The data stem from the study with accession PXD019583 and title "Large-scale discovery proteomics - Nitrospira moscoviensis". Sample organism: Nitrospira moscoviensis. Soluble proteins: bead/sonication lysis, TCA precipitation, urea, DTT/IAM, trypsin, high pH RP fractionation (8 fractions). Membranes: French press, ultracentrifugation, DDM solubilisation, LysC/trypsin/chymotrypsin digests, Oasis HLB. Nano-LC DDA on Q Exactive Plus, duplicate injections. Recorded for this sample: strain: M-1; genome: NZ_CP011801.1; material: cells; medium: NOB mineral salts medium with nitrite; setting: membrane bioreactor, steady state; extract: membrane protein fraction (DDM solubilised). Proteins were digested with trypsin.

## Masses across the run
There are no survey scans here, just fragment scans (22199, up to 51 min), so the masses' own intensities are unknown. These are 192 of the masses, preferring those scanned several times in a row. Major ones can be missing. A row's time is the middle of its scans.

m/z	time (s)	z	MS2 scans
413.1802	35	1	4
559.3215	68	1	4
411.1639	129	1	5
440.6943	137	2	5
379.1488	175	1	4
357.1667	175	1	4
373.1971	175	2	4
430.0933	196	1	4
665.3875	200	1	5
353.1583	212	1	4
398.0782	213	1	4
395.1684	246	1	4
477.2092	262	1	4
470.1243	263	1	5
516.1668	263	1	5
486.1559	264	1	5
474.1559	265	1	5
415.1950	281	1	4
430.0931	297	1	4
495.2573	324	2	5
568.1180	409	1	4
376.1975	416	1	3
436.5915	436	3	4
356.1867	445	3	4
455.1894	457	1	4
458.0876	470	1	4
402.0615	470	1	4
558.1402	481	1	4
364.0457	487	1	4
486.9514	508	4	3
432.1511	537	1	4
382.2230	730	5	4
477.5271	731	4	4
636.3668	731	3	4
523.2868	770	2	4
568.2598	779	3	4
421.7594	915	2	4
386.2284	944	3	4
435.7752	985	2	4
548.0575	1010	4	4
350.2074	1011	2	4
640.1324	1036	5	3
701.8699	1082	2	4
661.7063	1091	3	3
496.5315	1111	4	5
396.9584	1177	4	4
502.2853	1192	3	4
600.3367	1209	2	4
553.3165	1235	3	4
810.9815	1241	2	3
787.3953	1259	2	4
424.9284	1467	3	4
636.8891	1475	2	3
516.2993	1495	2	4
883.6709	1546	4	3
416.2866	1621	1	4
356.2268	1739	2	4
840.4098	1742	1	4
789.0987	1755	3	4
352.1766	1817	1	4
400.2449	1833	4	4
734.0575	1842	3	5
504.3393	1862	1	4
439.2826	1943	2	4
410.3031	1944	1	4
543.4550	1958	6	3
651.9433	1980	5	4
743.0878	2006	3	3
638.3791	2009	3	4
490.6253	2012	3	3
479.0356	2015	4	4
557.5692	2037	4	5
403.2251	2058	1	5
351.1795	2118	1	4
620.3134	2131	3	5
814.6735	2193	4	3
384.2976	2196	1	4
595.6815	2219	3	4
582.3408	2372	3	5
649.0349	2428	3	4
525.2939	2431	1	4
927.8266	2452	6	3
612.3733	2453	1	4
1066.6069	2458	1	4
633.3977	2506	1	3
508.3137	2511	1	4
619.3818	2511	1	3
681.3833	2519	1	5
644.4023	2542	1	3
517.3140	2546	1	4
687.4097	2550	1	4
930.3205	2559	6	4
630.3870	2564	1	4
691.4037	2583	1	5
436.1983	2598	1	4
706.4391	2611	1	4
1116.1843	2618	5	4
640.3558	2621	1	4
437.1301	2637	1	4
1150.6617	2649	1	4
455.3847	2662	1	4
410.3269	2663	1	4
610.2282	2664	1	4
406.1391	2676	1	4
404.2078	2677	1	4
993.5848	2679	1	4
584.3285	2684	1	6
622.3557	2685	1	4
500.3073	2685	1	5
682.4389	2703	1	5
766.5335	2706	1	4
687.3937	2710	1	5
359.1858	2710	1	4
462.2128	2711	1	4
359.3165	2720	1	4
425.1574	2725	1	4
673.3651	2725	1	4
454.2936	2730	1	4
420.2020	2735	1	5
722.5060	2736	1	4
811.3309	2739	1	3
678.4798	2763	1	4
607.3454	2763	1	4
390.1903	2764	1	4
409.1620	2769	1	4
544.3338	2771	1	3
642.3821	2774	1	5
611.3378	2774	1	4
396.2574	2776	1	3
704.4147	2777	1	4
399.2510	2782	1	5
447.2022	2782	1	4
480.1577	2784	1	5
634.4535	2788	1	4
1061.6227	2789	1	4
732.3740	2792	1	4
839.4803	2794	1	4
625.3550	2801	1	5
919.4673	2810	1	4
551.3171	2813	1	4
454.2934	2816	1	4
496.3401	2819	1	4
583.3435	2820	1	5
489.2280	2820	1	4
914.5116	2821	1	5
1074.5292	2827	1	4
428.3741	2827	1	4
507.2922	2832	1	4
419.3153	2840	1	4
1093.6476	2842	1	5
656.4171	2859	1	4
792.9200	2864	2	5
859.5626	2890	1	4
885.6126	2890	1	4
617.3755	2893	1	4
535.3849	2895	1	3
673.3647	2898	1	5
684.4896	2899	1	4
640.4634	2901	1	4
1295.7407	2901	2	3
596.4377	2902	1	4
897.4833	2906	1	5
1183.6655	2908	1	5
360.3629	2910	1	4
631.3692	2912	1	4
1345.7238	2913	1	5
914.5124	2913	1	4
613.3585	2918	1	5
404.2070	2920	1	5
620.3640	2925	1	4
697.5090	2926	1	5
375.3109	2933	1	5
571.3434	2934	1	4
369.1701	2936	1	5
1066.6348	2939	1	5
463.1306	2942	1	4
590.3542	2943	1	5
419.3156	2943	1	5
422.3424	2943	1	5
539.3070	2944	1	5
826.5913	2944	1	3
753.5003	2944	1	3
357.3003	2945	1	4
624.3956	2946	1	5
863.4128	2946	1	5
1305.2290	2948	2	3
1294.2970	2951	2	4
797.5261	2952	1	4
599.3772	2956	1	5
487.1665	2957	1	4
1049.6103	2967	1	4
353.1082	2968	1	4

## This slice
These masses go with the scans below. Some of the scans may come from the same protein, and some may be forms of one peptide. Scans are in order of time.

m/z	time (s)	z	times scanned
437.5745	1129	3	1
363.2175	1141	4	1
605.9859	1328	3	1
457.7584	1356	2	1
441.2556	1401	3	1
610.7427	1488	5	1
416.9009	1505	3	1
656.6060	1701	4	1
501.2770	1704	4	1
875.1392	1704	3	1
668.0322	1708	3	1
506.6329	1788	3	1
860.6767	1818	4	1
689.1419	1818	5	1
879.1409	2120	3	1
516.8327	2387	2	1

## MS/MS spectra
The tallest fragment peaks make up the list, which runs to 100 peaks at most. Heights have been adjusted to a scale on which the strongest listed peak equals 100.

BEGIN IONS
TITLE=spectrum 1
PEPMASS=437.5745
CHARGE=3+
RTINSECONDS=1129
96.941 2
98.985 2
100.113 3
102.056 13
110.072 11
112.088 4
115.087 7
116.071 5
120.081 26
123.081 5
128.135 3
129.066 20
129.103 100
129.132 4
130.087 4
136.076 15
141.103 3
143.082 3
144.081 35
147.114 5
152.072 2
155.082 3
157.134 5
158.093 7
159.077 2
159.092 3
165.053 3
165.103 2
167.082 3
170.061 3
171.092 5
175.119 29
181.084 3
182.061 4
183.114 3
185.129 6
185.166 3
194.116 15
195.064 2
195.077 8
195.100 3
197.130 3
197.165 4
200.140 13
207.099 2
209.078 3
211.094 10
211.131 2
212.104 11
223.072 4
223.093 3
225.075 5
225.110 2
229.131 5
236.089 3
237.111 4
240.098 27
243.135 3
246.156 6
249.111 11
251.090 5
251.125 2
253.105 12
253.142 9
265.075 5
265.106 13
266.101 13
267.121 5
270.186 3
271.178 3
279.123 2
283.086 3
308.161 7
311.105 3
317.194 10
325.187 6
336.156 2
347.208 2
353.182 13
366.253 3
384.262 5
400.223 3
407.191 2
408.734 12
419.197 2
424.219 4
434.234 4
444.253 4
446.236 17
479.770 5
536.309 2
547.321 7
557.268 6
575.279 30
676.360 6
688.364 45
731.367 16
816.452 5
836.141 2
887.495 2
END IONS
Ranked matches: no peptide assigned

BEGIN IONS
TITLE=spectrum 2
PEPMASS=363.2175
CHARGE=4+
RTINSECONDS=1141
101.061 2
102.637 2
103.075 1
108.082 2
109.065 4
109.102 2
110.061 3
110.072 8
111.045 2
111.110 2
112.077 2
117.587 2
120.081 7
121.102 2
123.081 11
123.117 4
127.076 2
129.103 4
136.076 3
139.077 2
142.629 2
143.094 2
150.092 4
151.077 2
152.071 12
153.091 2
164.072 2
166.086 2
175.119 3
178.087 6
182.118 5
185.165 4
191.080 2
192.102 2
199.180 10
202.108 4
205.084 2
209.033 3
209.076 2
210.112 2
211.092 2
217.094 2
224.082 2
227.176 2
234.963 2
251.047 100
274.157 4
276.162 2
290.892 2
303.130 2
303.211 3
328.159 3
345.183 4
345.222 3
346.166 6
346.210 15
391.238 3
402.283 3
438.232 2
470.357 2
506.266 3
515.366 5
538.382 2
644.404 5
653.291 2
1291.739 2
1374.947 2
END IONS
Ranked matches:
1. LLIVDDHELVRK | 90%
Protein: Transcriptional regulatory protein DevR (DosR) (devR, A0A0K2G7Q0)
Fragment annotation:
- Imm-H, 110.072
- y1-H2O, 129.103
- a2, 199.180
- b2, 227.176
- y2, 303.211
- y6++, 391.238
- y3, 402.283
- y8++, 506.266
- y4, 515.366
- y5, 644.404

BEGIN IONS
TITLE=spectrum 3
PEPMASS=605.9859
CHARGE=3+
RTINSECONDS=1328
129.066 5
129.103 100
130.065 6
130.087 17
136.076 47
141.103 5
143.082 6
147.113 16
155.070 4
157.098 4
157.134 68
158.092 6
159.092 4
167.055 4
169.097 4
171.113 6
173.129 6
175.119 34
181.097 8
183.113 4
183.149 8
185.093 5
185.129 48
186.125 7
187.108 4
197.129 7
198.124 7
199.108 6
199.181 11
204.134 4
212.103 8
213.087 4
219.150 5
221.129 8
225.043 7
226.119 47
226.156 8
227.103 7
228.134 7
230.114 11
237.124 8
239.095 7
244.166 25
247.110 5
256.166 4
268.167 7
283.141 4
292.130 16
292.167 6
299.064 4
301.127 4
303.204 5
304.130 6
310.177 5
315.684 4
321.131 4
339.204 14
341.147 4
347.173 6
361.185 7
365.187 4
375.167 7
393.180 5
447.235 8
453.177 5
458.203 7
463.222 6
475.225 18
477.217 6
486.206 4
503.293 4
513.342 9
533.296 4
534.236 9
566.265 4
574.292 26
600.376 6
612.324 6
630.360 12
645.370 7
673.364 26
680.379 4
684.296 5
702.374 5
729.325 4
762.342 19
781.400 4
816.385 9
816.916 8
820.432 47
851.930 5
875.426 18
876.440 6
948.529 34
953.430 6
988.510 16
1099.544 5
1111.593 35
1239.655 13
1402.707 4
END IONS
Ranked matches:
1. LAAGTYQYKFVVNGER | 99%
Protein: CBM20 domain-containing protein (NITMOv2_3879, A0A0K2GH50)
Fragment annotation:
- Imm-Y, 136.076
- a2, 157.134
- y1-NH3, 158.092
- y1, 175.119
- y3++, 181.097
- b2, 185.129
- AGT-H2O internal, 212.103
- AGT internal, 230.114
- b3, 256.166
- y3, 361.185
- TYQ-H2O internal, 375.167
- TYQ internal, 393.180
- y4-NH3, 458.203
- y4, 475.225
- y5, 574.292
- y6, 673.364
- y7, 820.432
- y15++, 851.930
- y8, 948.529
- y9, 1111.593
- y10, 1239.655
- y11, 1402.707

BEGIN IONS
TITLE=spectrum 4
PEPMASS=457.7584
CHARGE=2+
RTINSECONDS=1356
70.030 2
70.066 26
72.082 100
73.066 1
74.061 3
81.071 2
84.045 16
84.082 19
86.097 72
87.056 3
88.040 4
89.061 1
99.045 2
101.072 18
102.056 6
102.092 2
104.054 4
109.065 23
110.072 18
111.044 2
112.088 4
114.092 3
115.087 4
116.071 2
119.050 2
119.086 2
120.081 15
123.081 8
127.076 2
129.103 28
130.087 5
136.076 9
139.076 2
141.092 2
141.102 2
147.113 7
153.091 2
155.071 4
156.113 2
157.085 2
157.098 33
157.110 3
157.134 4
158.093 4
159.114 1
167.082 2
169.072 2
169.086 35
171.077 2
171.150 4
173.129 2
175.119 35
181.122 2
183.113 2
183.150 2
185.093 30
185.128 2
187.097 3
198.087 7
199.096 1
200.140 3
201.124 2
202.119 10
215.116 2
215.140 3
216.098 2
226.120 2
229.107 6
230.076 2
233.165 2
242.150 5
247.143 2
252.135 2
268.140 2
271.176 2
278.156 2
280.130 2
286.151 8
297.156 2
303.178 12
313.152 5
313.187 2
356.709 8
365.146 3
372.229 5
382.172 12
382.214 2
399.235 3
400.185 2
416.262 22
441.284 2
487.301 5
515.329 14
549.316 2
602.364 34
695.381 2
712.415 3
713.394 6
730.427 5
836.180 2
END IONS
Ranked matches: unidentified

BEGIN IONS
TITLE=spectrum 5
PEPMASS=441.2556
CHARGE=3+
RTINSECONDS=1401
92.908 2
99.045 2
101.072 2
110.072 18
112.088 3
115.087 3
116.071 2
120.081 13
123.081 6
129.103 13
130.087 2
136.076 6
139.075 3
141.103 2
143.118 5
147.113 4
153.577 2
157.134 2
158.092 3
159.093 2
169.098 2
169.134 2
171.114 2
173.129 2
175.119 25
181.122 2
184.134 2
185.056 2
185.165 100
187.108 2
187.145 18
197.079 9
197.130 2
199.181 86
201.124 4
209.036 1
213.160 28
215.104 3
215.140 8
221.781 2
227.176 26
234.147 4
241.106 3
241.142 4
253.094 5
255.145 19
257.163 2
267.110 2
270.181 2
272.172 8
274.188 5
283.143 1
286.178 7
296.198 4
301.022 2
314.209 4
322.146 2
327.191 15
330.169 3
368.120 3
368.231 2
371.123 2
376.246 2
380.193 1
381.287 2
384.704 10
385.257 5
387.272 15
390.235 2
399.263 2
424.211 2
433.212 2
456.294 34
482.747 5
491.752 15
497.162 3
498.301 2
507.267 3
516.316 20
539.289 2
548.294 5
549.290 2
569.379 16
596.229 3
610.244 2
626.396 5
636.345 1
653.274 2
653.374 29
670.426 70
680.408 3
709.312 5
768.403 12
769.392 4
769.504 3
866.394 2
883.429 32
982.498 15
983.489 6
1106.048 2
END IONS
Against scan 2, this peptide measures about 128.10 Da lighter. The peaks in common include scan 2's b2. Shifted by that mass, divided by the ion's charge: that scan's y2 to 175.119 (y1 here), y3 to 274.188 (y2 here), y4 to 387.272 (y3 here), y5 to 516.316 (y4 here), y6++ to 327.191 (y5++ here).
Ranked matches:
1. LLIVDDHELVR | 99%
Protein: Transcriptional regulatory protein DevR (DosR) (devR, A0A0K2G7Q0)
Fragment annotation:
- Imm-H, 110.072
- Imm-R-NH3, 112.088
- y1-NH3, 158.092
- y1, 175.119
- VD-CO internal, 187.108
- a2, 199.181
- VD internal, 215.104
- b2, 227.176
- DH internal, 253.094
- y2-NH3, 257.163
- HE internal, 267.110
- y2, 274.188
- y5++, 327.191
- DDH internal, 368.120
- HEL internal, 380.193
- y6++, 384.704
- y3, 387.272
- y7-H2O++, 433.212
- y8-H2O++, 482.747
- y8++, 491.752
- DDHE internal, 497.162
- y4-H2O, 498.301
- y4, 516.316
- y9-H2O++, 539.289
- y9++, 548.294
- y5-NH3, 636.345
- y5, 653.374
- y6, 768.403
- y7, 883.429
- y8, 982.498
Looks chimeric with: LVTLALPR, charge 2, m/z 441.79; its peaks: b2 213.160, y2 272.172, b3 314.209, y3 385.257, y4 456.294, y5 569.379, y6 670.426

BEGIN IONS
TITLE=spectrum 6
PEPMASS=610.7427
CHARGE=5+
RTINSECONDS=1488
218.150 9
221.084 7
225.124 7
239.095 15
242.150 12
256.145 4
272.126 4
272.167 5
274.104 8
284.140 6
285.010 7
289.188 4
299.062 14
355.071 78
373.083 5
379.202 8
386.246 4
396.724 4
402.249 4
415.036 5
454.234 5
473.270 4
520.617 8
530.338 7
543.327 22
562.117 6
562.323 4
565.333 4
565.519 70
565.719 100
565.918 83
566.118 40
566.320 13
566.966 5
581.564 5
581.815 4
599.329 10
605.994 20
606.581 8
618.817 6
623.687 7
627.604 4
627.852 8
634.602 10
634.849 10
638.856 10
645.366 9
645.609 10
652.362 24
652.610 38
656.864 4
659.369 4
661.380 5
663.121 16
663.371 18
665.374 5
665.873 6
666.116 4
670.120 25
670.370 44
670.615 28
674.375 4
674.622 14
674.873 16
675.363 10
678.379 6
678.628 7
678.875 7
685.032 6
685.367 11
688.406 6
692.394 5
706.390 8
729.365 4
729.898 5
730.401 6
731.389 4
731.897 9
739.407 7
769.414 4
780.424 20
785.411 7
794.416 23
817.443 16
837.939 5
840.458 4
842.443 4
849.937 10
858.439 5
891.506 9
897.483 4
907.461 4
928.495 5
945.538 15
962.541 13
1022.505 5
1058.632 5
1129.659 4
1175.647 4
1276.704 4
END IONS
Ranked matches: no reliable match

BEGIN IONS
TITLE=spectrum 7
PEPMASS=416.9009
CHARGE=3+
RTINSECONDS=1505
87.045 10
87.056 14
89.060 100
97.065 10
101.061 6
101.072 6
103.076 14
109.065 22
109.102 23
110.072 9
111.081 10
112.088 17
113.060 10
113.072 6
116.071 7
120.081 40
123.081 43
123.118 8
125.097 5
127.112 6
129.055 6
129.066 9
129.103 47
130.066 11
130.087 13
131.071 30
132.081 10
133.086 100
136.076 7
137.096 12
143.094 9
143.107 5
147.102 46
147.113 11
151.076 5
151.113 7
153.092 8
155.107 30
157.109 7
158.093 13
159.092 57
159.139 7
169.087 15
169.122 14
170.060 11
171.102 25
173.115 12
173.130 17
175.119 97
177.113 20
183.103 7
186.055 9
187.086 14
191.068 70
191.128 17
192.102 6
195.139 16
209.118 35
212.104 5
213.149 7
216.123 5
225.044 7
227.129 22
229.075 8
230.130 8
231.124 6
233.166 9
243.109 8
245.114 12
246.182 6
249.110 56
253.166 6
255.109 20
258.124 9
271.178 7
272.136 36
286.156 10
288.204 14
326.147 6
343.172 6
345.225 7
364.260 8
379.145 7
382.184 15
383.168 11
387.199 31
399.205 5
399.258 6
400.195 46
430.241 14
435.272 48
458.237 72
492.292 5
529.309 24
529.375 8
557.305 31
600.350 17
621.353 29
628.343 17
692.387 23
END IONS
Ranked matches:
1. RTEAVAWFLR | 99%
Protein: Transcriptional regulatory protein DevR (DosR) (devR, A0A0K2G7Q0)
Fragment annotation:
- Imm-R-NH3, 112.088
- Imm-F, 120.081
- y1-H2O, 157.109
- y1-NH3, 158.093
- Imm-W, 159.092
- y1, 175.119
- y2-NH3, 271.178
- y2, 288.204
- b3, 387.199
- b7-NH3++, 399.205
- a4, 430.241
- y3, 435.272
- b4, 458.237
- a5, 529.309
- b5, 557.305
- a6, 600.350
- y4, 621.353
- b6, 628.343
- y5, 692.387

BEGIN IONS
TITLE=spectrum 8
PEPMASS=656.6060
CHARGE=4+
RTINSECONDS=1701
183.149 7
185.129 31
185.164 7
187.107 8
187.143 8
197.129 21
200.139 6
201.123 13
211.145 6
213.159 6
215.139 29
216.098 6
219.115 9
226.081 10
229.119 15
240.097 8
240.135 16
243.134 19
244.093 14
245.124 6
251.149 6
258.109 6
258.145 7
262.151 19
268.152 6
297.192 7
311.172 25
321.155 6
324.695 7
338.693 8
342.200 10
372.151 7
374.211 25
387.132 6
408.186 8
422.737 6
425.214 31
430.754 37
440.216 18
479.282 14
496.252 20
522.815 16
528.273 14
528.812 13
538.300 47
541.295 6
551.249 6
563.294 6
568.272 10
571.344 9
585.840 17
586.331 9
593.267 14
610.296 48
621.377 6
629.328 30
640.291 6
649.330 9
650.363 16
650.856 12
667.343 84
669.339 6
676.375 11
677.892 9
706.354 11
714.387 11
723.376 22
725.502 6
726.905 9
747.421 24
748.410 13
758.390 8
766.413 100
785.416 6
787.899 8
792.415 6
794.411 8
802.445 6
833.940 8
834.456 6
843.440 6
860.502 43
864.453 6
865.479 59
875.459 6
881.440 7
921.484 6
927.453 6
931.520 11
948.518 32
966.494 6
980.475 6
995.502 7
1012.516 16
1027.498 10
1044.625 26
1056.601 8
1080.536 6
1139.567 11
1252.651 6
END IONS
Ranked matches:
1. ALPAKEHIALPVNEQM(+15.99)VVELYSR | 99%
Protein: Small ribosomal subunit protein uS4 (rpsD, A0A0K2G9P3)
Fragment annotation:
- LP-CO internal, 183.149
- b2, 185.129
- PV internal, 197.129
- AK internal, 200.139
- VE-CO internal, 201.123
- LP internal, 211.145
- EL-CO internal, 215.139
- NE-CO internal, 216.098
- NE-H2O internal, 226.081
- VE internal, 229.119
- EQ-H2O internal, 240.097
- KE-H2O internal, 240.135
- EL internal, 243.134
- NE internal, 244.093
- y2-NH3, 245.124
- HI internal, 251.149
- EQ internal, 258.109
- KE internal, 258.145
- y2, 262.151
- PAK internal, 297.192
- PVN internal, 311.172
- NEQ internal, 372.151
- b7++, 374.211
- y3-NH3, 408.186
- y3, 425.214
- b8++, 430.754
- PVNE internal, 440.216
- b10++, 522.815
- y4, 538.300
- PAKEH internal, 563.294
- PVNEQ internal, 568.272
- b11++, 571.344
- y5-H2O, 649.330
- y5, 667.343
- PAKEHI internal, 676.375
- b13++, 677.892
- b7, 747.421
- y6, 766.413
- b8, 860.502
- y7, 865.479
- y8-CH4SO, 948.518
- y8, 1012.516
- b10, 1044.625

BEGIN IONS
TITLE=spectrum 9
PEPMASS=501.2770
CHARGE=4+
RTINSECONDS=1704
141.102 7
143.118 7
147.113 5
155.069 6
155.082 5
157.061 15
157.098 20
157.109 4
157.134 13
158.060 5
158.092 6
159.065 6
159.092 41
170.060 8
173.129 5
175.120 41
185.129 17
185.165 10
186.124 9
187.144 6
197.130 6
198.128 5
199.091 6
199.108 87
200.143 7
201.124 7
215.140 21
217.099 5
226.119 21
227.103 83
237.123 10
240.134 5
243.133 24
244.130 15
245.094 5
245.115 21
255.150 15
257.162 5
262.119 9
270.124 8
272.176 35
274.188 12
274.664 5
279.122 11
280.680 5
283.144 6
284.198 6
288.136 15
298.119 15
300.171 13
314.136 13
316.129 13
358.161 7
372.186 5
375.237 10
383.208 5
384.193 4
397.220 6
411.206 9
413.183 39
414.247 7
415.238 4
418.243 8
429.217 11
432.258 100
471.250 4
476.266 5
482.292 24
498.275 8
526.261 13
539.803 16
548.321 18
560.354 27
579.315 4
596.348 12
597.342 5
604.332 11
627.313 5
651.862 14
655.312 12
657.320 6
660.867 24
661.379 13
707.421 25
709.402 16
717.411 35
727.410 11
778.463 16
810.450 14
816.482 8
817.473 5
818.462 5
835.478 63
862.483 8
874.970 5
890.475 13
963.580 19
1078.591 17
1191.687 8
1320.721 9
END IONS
Ranked matches:
1. GVPEWLELDKGAFKGTVR | 99%
Protein: Small ribosomal subunit protein uS4 (rpsD, A0A0K2G9P3)
Fragment annotation:
- b2, 157.098
- y1-H2O, 157.109
- y1-NH3, 158.092
- Imm-W, 159.092
- TV-CO internal, 173.129
- y1, 175.120
- KG internal, 186.124
- VP internal, 197.130
- PE-CO internal, 199.108
- TV internal, 201.124
- LE-CO internal, 215.140
- PE internal, 227.103
- LE internal, 243.133
- DK internal, 244.130
- y2-NH3, 257.162
- WL-CO internal, 272.176
- y2, 274.188
- y5++, 280.680
- EW-CO internal, 288.136
- EW-H2O internal, 298.119
- WL internal, 300.171
- EW internal, 316.129
- ELD internal, 358.161
- DKGA internal, 372.186
- y3, 375.237
- EWL-H2O internal, 411.206
- PEW internal, 413.183
- y4-H2O, 414.247
- y8++, 418.243
- EWL internal, 429.217
- y4, 432.258
- y9++, 482.292
- y10++, 539.803
- y5, 560.354
- y11++, 596.348
- y12-H2O++, 651.862
- PEWLE internal, 655.312
- y12++, 660.867
- y6, 707.421
- y13++, 717.411
- y7, 778.463
- y14++, 810.450
- y8-H2O, 817.473
- y8-NH3, 818.462
- y8, 835.478
- y15++, 874.970
- y9, 963.580
- y10, 1078.591
- y11, 1191.687
- y12, 1320.721

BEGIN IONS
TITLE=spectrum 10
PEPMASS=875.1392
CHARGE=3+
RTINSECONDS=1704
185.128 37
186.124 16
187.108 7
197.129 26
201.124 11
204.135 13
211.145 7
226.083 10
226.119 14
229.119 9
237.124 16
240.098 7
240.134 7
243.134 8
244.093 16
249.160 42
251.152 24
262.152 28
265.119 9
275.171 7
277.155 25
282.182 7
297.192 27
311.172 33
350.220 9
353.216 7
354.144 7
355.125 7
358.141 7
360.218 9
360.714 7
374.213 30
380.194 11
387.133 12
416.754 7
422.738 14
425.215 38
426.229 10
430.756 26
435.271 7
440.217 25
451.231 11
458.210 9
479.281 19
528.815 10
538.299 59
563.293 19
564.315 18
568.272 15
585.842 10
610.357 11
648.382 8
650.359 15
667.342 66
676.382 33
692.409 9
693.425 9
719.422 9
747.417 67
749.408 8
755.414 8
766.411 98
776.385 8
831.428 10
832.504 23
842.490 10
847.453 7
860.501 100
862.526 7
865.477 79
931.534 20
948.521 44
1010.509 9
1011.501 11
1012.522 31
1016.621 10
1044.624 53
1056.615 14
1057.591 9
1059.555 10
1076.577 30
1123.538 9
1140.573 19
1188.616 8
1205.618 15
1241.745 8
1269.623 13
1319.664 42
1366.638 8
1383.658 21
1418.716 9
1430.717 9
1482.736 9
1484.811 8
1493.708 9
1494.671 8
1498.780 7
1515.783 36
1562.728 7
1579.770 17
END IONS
The same neutral mass as scan 8, in a different charge state and at about the same time. Recurring here: scan 8's b10, y2, y3, y4, y5, y6, y7 and y8.
Ranked matches:
1. ALPAKEHIALPVNEQM(+15.99)VVELYSR | 99%
Protein: Small ribosomal subunit protein uS4 (rpsD, A0A0K2G9P3)
Fragment annotation:
- b2, 185.128
- PV internal, 197.129
- VE-CO internal, 201.124
- LP internal, 211.145
- NE-H2O internal, 226.083
- VE internal, 229.119
- EL internal, 243.134
- NE internal, 244.093
- LY-CO internal, 249.160
- HI internal, 251.152
- y2, 262.152
- LY internal, 277.155
- b3, 282.182
- PAK internal, 297.192
- PVN internal, 311.172
- b4, 353.216
- b7++, 374.213
- EHI internal, 380.194
- y3, 425.215
- b8++, 430.756
- HIAL internal, 435.271
- PVNE internal, 440.217
- EHIA internal, 451.231
- y4, 538.299
- PAKEH internal, 563.293
- PVNEQ internal, 568.272
- b6, 610.357
- y5, 667.342
- PAKEHI internal, 676.382
- a7, 719.422
- b7, 747.417
- y6, 766.411
- a8, 832.504
- b8-H2O, 842.490
- b8, 860.501
- y7, 865.477
- b9, 931.534
- y8-CH4SO, 948.521
- y8, 1012.522
- a10, 1016.621
- b10, 1044.624
- y9-CH4SO, 1076.577
- y9-NH3, 1123.538
- y9, 1140.573
- y10-CH4SO, 1205.618
- y10, 1269.623
- y11-CH4SO, 1319.664
- y11-NH3, 1366.638
- y11, 1383.658
- y12, 1482.736
- y13-CH4SO, 1515.783
- y13, 1579.770

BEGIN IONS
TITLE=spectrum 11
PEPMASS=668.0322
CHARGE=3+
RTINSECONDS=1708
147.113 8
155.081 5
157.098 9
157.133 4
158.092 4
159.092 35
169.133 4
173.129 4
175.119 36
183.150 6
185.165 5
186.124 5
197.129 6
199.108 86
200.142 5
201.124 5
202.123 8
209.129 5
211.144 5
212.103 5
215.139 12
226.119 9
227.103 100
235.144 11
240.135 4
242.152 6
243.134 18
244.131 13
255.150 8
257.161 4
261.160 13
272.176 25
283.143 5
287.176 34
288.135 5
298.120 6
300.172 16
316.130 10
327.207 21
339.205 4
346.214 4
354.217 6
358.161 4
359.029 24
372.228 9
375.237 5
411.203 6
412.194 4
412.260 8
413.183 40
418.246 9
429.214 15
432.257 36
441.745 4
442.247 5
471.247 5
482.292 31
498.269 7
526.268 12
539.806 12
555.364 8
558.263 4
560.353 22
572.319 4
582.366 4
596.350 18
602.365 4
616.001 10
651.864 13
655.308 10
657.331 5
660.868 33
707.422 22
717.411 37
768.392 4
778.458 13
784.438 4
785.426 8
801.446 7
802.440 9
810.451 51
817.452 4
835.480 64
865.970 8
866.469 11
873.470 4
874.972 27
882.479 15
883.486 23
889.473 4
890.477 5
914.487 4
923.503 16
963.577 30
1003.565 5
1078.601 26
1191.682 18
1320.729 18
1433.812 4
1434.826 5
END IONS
The same neutral mass as scan 9, in a different charge state and at about the same time. The peaks in common include scan 9's y10++, y11, y11++, y12, y12++, y13++, y14++ and y15++.
Ranked matches:
1. GVPEWLELDKGAFKGTVR | 99%
Protein: Small ribosomal subunit protein uS4 (rpsD, A0A0K2G9P3)
Fragment annotation:
- b2, 157.098
- y1-NH3, 158.092
- Imm-W, 159.092
- VP-CO internal, 169.133
- TV-CO internal, 173.129
- y1, 175.119
- KG internal, 186.124
- VP internal, 197.129
- PE-CO internal, 199.108
- TV internal, 201.124
- LE-CO internal, 215.139
- PE internal, 227.103
- LE internal, 243.134
- DK internal, 244.131
- y2-NH3, 257.161
- WL-CO internal, 272.176
- EW-CO internal, 288.135
- EW-H2O internal, 298.120
- WL internal, 300.172
- EW internal, 316.130
- y6++, 354.217
- ELD internal, 358.161
- y3, 375.237
- EWL-H2O internal, 411.203
- PEW internal, 413.183
- y8++, 418.246
- EWL internal, 429.214
- y4, 432.257
- LELD internal, 471.247
- y9++, 482.292
- PEWL internal, 526.268
- y10++, 539.806
- y5, 560.353
- y11++, 596.350
- y16+++, 616.001
- y12-H2O++, 651.864
- PEWLE internal, 655.308
- y12++, 660.868
- y6, 707.422
- y13++, 717.411
- PEWLEL internal, 768.392
- y7, 778.458
- y14-H2O++, 801.446
- y14++, 810.451
- y8, 835.480
- y15-H2O++, 865.970
- y15-H2O++ M+1, 866.469
- y15++, 874.972
- b17++, 914.487
- y16++, 923.503
- y9, 963.577
- y10, 1078.601
- y11, 1191.682
- y12, 1320.729
- y13, 1433.812
- y13 M+1, 1434.826

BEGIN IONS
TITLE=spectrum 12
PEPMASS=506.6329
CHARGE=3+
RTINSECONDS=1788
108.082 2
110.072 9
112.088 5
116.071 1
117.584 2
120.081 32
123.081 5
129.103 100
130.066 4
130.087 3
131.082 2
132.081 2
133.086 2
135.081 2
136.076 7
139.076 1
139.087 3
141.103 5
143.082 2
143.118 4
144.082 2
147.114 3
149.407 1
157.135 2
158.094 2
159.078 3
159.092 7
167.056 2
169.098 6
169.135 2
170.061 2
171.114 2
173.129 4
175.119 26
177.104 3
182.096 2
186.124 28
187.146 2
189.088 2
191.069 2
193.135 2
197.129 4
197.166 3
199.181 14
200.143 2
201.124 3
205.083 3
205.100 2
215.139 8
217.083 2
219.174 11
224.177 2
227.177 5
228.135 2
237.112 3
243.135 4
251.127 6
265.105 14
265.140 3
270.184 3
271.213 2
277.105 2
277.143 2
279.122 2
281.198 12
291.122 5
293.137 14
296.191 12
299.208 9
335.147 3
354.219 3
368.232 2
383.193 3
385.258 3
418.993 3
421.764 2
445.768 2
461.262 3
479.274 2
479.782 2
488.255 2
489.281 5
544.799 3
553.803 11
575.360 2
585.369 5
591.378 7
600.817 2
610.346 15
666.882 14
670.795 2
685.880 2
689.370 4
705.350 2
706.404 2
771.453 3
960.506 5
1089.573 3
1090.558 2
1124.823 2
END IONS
Ranked matches:
1. GKLIESALDLFRR | 99%
Protein: ATP phosphoribosyltransferase (hisG, A0A0K2G8S0)
Fragment annotation:
- Imm-R-NH3, 112.088
- Imm-F, 120.081
- b3-H2O++, 141.103
- y1-NH3, 158.094
- b2-NH3, 169.098
- y1, 175.119
- b2, 186.124
- a3, 271.213
- b3-H2O, 281.198
- y4++, 296.191
- b3, 299.208
- y7++, 445.768
- y3-NH3, 461.262
- y8++, 489.281
- y9-H2O++, 544.799
- y9++, 553.803
- y4, 591.378
- y10++, 610.346
- y11++, 666.882
- y5-NH3, 689.370
- y5, 706.404
- y9-NH3, 1089.573

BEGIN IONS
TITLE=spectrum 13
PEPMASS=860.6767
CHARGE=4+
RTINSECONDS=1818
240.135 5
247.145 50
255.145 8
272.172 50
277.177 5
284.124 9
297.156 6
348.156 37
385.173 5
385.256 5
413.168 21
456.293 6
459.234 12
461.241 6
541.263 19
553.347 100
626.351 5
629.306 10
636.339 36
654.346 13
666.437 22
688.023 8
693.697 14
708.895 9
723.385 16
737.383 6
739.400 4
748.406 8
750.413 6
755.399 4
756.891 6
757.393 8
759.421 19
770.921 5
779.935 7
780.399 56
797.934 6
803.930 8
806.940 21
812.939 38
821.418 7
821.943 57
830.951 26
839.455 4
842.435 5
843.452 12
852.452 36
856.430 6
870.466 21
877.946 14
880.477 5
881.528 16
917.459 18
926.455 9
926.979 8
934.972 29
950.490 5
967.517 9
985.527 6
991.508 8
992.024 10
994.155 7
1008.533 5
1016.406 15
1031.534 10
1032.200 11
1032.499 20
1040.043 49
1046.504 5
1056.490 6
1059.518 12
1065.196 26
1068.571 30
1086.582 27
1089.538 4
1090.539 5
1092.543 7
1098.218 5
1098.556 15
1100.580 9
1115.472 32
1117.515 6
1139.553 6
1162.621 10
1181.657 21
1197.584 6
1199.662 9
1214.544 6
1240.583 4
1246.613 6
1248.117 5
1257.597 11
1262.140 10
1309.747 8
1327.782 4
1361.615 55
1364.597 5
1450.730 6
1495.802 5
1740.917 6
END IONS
Ranked matches:
1. FVVNGERWEEDPLNLERVPNEHGSFNSLR | 99%
Protein: CBM20 domain-containing protein (NITMOv2_3879, A0A0K2GH50)
Fragment annotation:
- b2, 247.145
- y8++, 459.234
- y11++, 629.306
- y5, 636.339
- y18+++, 693.697
- y6, 723.385
- y13++, 756.891
- y13++ M+1, 757.393
- y7, 780.399
- y14++, 821.418
- prec-NH3++++, 856.430
- y15++, 877.946
- y8, 917.459
- y16-NH3++, 926.455
- y16++, 934.972
- y17++, 991.508
- y25+++, 994.155
- y18-NH3++, 1031.534
- y18++, 1040.043
- y9, 1046.504
- y27+++, 1065.196
- y28+++, 1098.218
- y28+++ M+1, 1098.556
- b20++, 1197.584
- y11-NH3, 1240.583
- y11, 1257.597
- b21++, 1262.140
- b11, 1361.615

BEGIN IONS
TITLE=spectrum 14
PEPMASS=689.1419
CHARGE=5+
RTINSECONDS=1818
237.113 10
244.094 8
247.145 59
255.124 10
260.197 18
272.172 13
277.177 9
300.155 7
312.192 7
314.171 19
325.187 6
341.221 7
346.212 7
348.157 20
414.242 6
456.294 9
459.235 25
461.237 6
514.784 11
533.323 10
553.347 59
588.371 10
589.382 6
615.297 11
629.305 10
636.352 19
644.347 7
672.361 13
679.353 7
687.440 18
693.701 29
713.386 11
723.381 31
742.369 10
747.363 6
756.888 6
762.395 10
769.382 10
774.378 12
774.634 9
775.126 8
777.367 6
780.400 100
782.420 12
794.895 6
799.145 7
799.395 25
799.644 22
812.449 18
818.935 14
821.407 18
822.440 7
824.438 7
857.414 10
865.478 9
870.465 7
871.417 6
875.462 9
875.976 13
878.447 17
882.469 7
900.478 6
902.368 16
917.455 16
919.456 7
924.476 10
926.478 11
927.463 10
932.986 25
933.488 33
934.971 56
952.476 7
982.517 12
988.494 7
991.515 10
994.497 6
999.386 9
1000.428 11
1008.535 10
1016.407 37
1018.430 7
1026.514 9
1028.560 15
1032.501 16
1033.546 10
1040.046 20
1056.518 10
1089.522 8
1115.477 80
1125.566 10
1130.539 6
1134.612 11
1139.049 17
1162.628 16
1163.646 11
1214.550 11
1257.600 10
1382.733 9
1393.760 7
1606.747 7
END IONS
Ranked matches:
1. FVVN(+0.98)GERWEEDPLNLERVPNEHGSFNSLR selected as M+1 | 80%
2. FVVNGERWEEDPLNLERVPNEHGSFNSLR selected as M+2 | 10%
Protein: CBM20 domain-containing protein (NITMOv2_3879, A0A0K2GH50)
Fragment annotation, taking the likeliest candidate:
- b2, 247.145
- VVN(+0.98) internal, 314.171
- PLN internal, 325.187
- LNL internal, 341.221
- b3, 346.212
- y8++, 459.235
- b4, 461.237
- y11++, 629.305
- y5, 636.352
- y18+++, 693.701
- y6, 723.381
- y13++, 756.888
- y7-H2O, 762.395
- y7, 780.400
- y14++, 821.407
- y8, 917.455
- y16++, 934.971
- y17-H2O++, 982.517
- y17++, 991.515
- y26+++, 1032.501
- y18++, 1040.046
- b28+++, 1089.522
- y11, 1257.600

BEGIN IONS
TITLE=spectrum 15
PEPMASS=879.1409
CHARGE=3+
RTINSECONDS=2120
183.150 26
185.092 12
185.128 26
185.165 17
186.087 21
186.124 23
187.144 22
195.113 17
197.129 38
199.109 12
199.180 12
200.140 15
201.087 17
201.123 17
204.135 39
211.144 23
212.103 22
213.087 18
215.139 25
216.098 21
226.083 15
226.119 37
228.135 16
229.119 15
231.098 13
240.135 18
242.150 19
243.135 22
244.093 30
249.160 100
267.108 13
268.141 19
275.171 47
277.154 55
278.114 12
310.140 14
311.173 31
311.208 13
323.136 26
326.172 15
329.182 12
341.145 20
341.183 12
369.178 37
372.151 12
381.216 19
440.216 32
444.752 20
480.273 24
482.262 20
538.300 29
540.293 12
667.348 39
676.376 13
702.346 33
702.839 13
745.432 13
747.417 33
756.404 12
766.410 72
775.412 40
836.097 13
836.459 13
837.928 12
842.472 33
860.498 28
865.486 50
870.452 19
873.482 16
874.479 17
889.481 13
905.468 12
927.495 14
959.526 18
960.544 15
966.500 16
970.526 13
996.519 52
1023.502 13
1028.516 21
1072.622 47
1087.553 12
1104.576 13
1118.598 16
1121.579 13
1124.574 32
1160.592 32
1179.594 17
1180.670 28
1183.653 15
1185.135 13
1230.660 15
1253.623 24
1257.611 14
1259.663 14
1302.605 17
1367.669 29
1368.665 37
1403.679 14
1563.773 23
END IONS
Against scan 10, the neutral mass is about 12.01 Da heavier. The peaks in common include scan 10's y4, y5, y6 and y7.
Ranked matches:
1. (+27.99)-ALPAKEHIALPVNEQMVVELYSR | 55%
2. ALPAK(+27.99)EHIALPVNEQMVVELYSR | 10%
Protein: Small ribosomal subunit protein uS4 (rpsD, A0A0K2G9P3), if the peptide is right
Fragment annotation, taking the likeliest candidate:
- a2, 185.128
- b2-H2O, 195.113
- PVN internal, 311.173
- AKE internal, 329.182
- NEQ internal, 372.151
- b4, 381.216
- PVNE internal, 440.216
- b8++, 444.752
- b9++, 480.273
- y4, 538.300
- y5, 667.348
- PAKEHI internal, 676.376
- b14-H2O++, 747.417
- b14++, 756.404
- y6, 766.410
- b7, 775.412
- y7, 865.486
- b9, 959.526
- y8, 996.519
- b10, 1072.622
- y9, 1124.574
- y10, 1253.623
- y22-H2O++, 1259.663
- y11, 1367.669
- y11 M+1, 1368.665
- y13, 1563.773

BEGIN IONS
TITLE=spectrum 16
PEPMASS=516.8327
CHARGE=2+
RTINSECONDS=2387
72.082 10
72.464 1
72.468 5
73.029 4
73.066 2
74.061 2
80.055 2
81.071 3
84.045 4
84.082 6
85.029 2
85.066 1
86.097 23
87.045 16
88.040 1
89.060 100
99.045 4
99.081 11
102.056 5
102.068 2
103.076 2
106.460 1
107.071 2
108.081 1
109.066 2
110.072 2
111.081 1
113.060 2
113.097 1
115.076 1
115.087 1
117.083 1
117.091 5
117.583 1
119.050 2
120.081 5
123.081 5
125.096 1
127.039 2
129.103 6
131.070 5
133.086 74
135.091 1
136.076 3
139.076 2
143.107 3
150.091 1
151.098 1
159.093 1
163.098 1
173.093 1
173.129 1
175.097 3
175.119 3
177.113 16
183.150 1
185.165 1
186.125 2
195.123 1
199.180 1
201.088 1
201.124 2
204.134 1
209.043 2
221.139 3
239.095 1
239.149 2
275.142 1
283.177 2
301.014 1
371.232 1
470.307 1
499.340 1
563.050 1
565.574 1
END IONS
Ranked matches: no reliable match

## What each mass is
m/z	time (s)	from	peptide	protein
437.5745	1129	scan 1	unassigned	-
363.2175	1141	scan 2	LLIVDDHELVRK	devR
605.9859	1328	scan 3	LAAGTYQYKFVVNGER	CBM20 domain-containing protein (A0A0K2GH50)
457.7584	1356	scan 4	unassigned	-
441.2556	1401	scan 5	LLIVDDHELVR	devR
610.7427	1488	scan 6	unassigned	-
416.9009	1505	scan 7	RTEAVAWFLR	devR
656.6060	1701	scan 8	ALPAKEHIALPVNEQM(+15.99)VVELYSR	rpsD
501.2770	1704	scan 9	GVPEWLELDKGAFKGTVR	rpsD
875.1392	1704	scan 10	ALPAKEHIALPVNEQM(+15.99)VVELYSR	rpsD
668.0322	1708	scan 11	GVPEWLELDKGAFKGTVR	rpsD
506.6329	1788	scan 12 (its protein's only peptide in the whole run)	GKLIESALDLFRR	hisG (rests on one peptide)
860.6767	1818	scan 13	FVVNGERWEEDPLNLERVPNEHGSFNSLR	CBM20 domain-containing protein (A0A0K2GH50)
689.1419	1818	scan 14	FVVN(+0.98)GERWEEDPLNLERVPNEHGSFNSLR selected as M+1 (uncertain)	CBM20 domain-containing protein (A0A0K2GH50)
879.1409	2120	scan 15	(+27.99)-ALPAKEHIALPVNEQMVVELYSR (uncertain)	rpsD, if the peptide is right
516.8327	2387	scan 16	unassigned	-

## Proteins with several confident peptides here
- Scans 2, 5 and 7: 3 peptides of Transcriptional regulatory protein DevR (DosR) (devR, A0A0K2G7Q0). These scans cover residues 8-19 and 204-213 of its 224 residues.
- Scans 3, 13 and 14: 2 peptides of CBM20 domain-containing protein (NITMOv2_3879, A0A0K2GH50). These scans cover residues 58-95 of its 98 residues.
- Scans 8, 9, 10 and 11: 2 peptides of Small ribosomal subunit protein uS4 (rpsD, A0A0K2G9P3). These scans cover residues 168-208 of its 208 residues. Scan 15 may belong here too.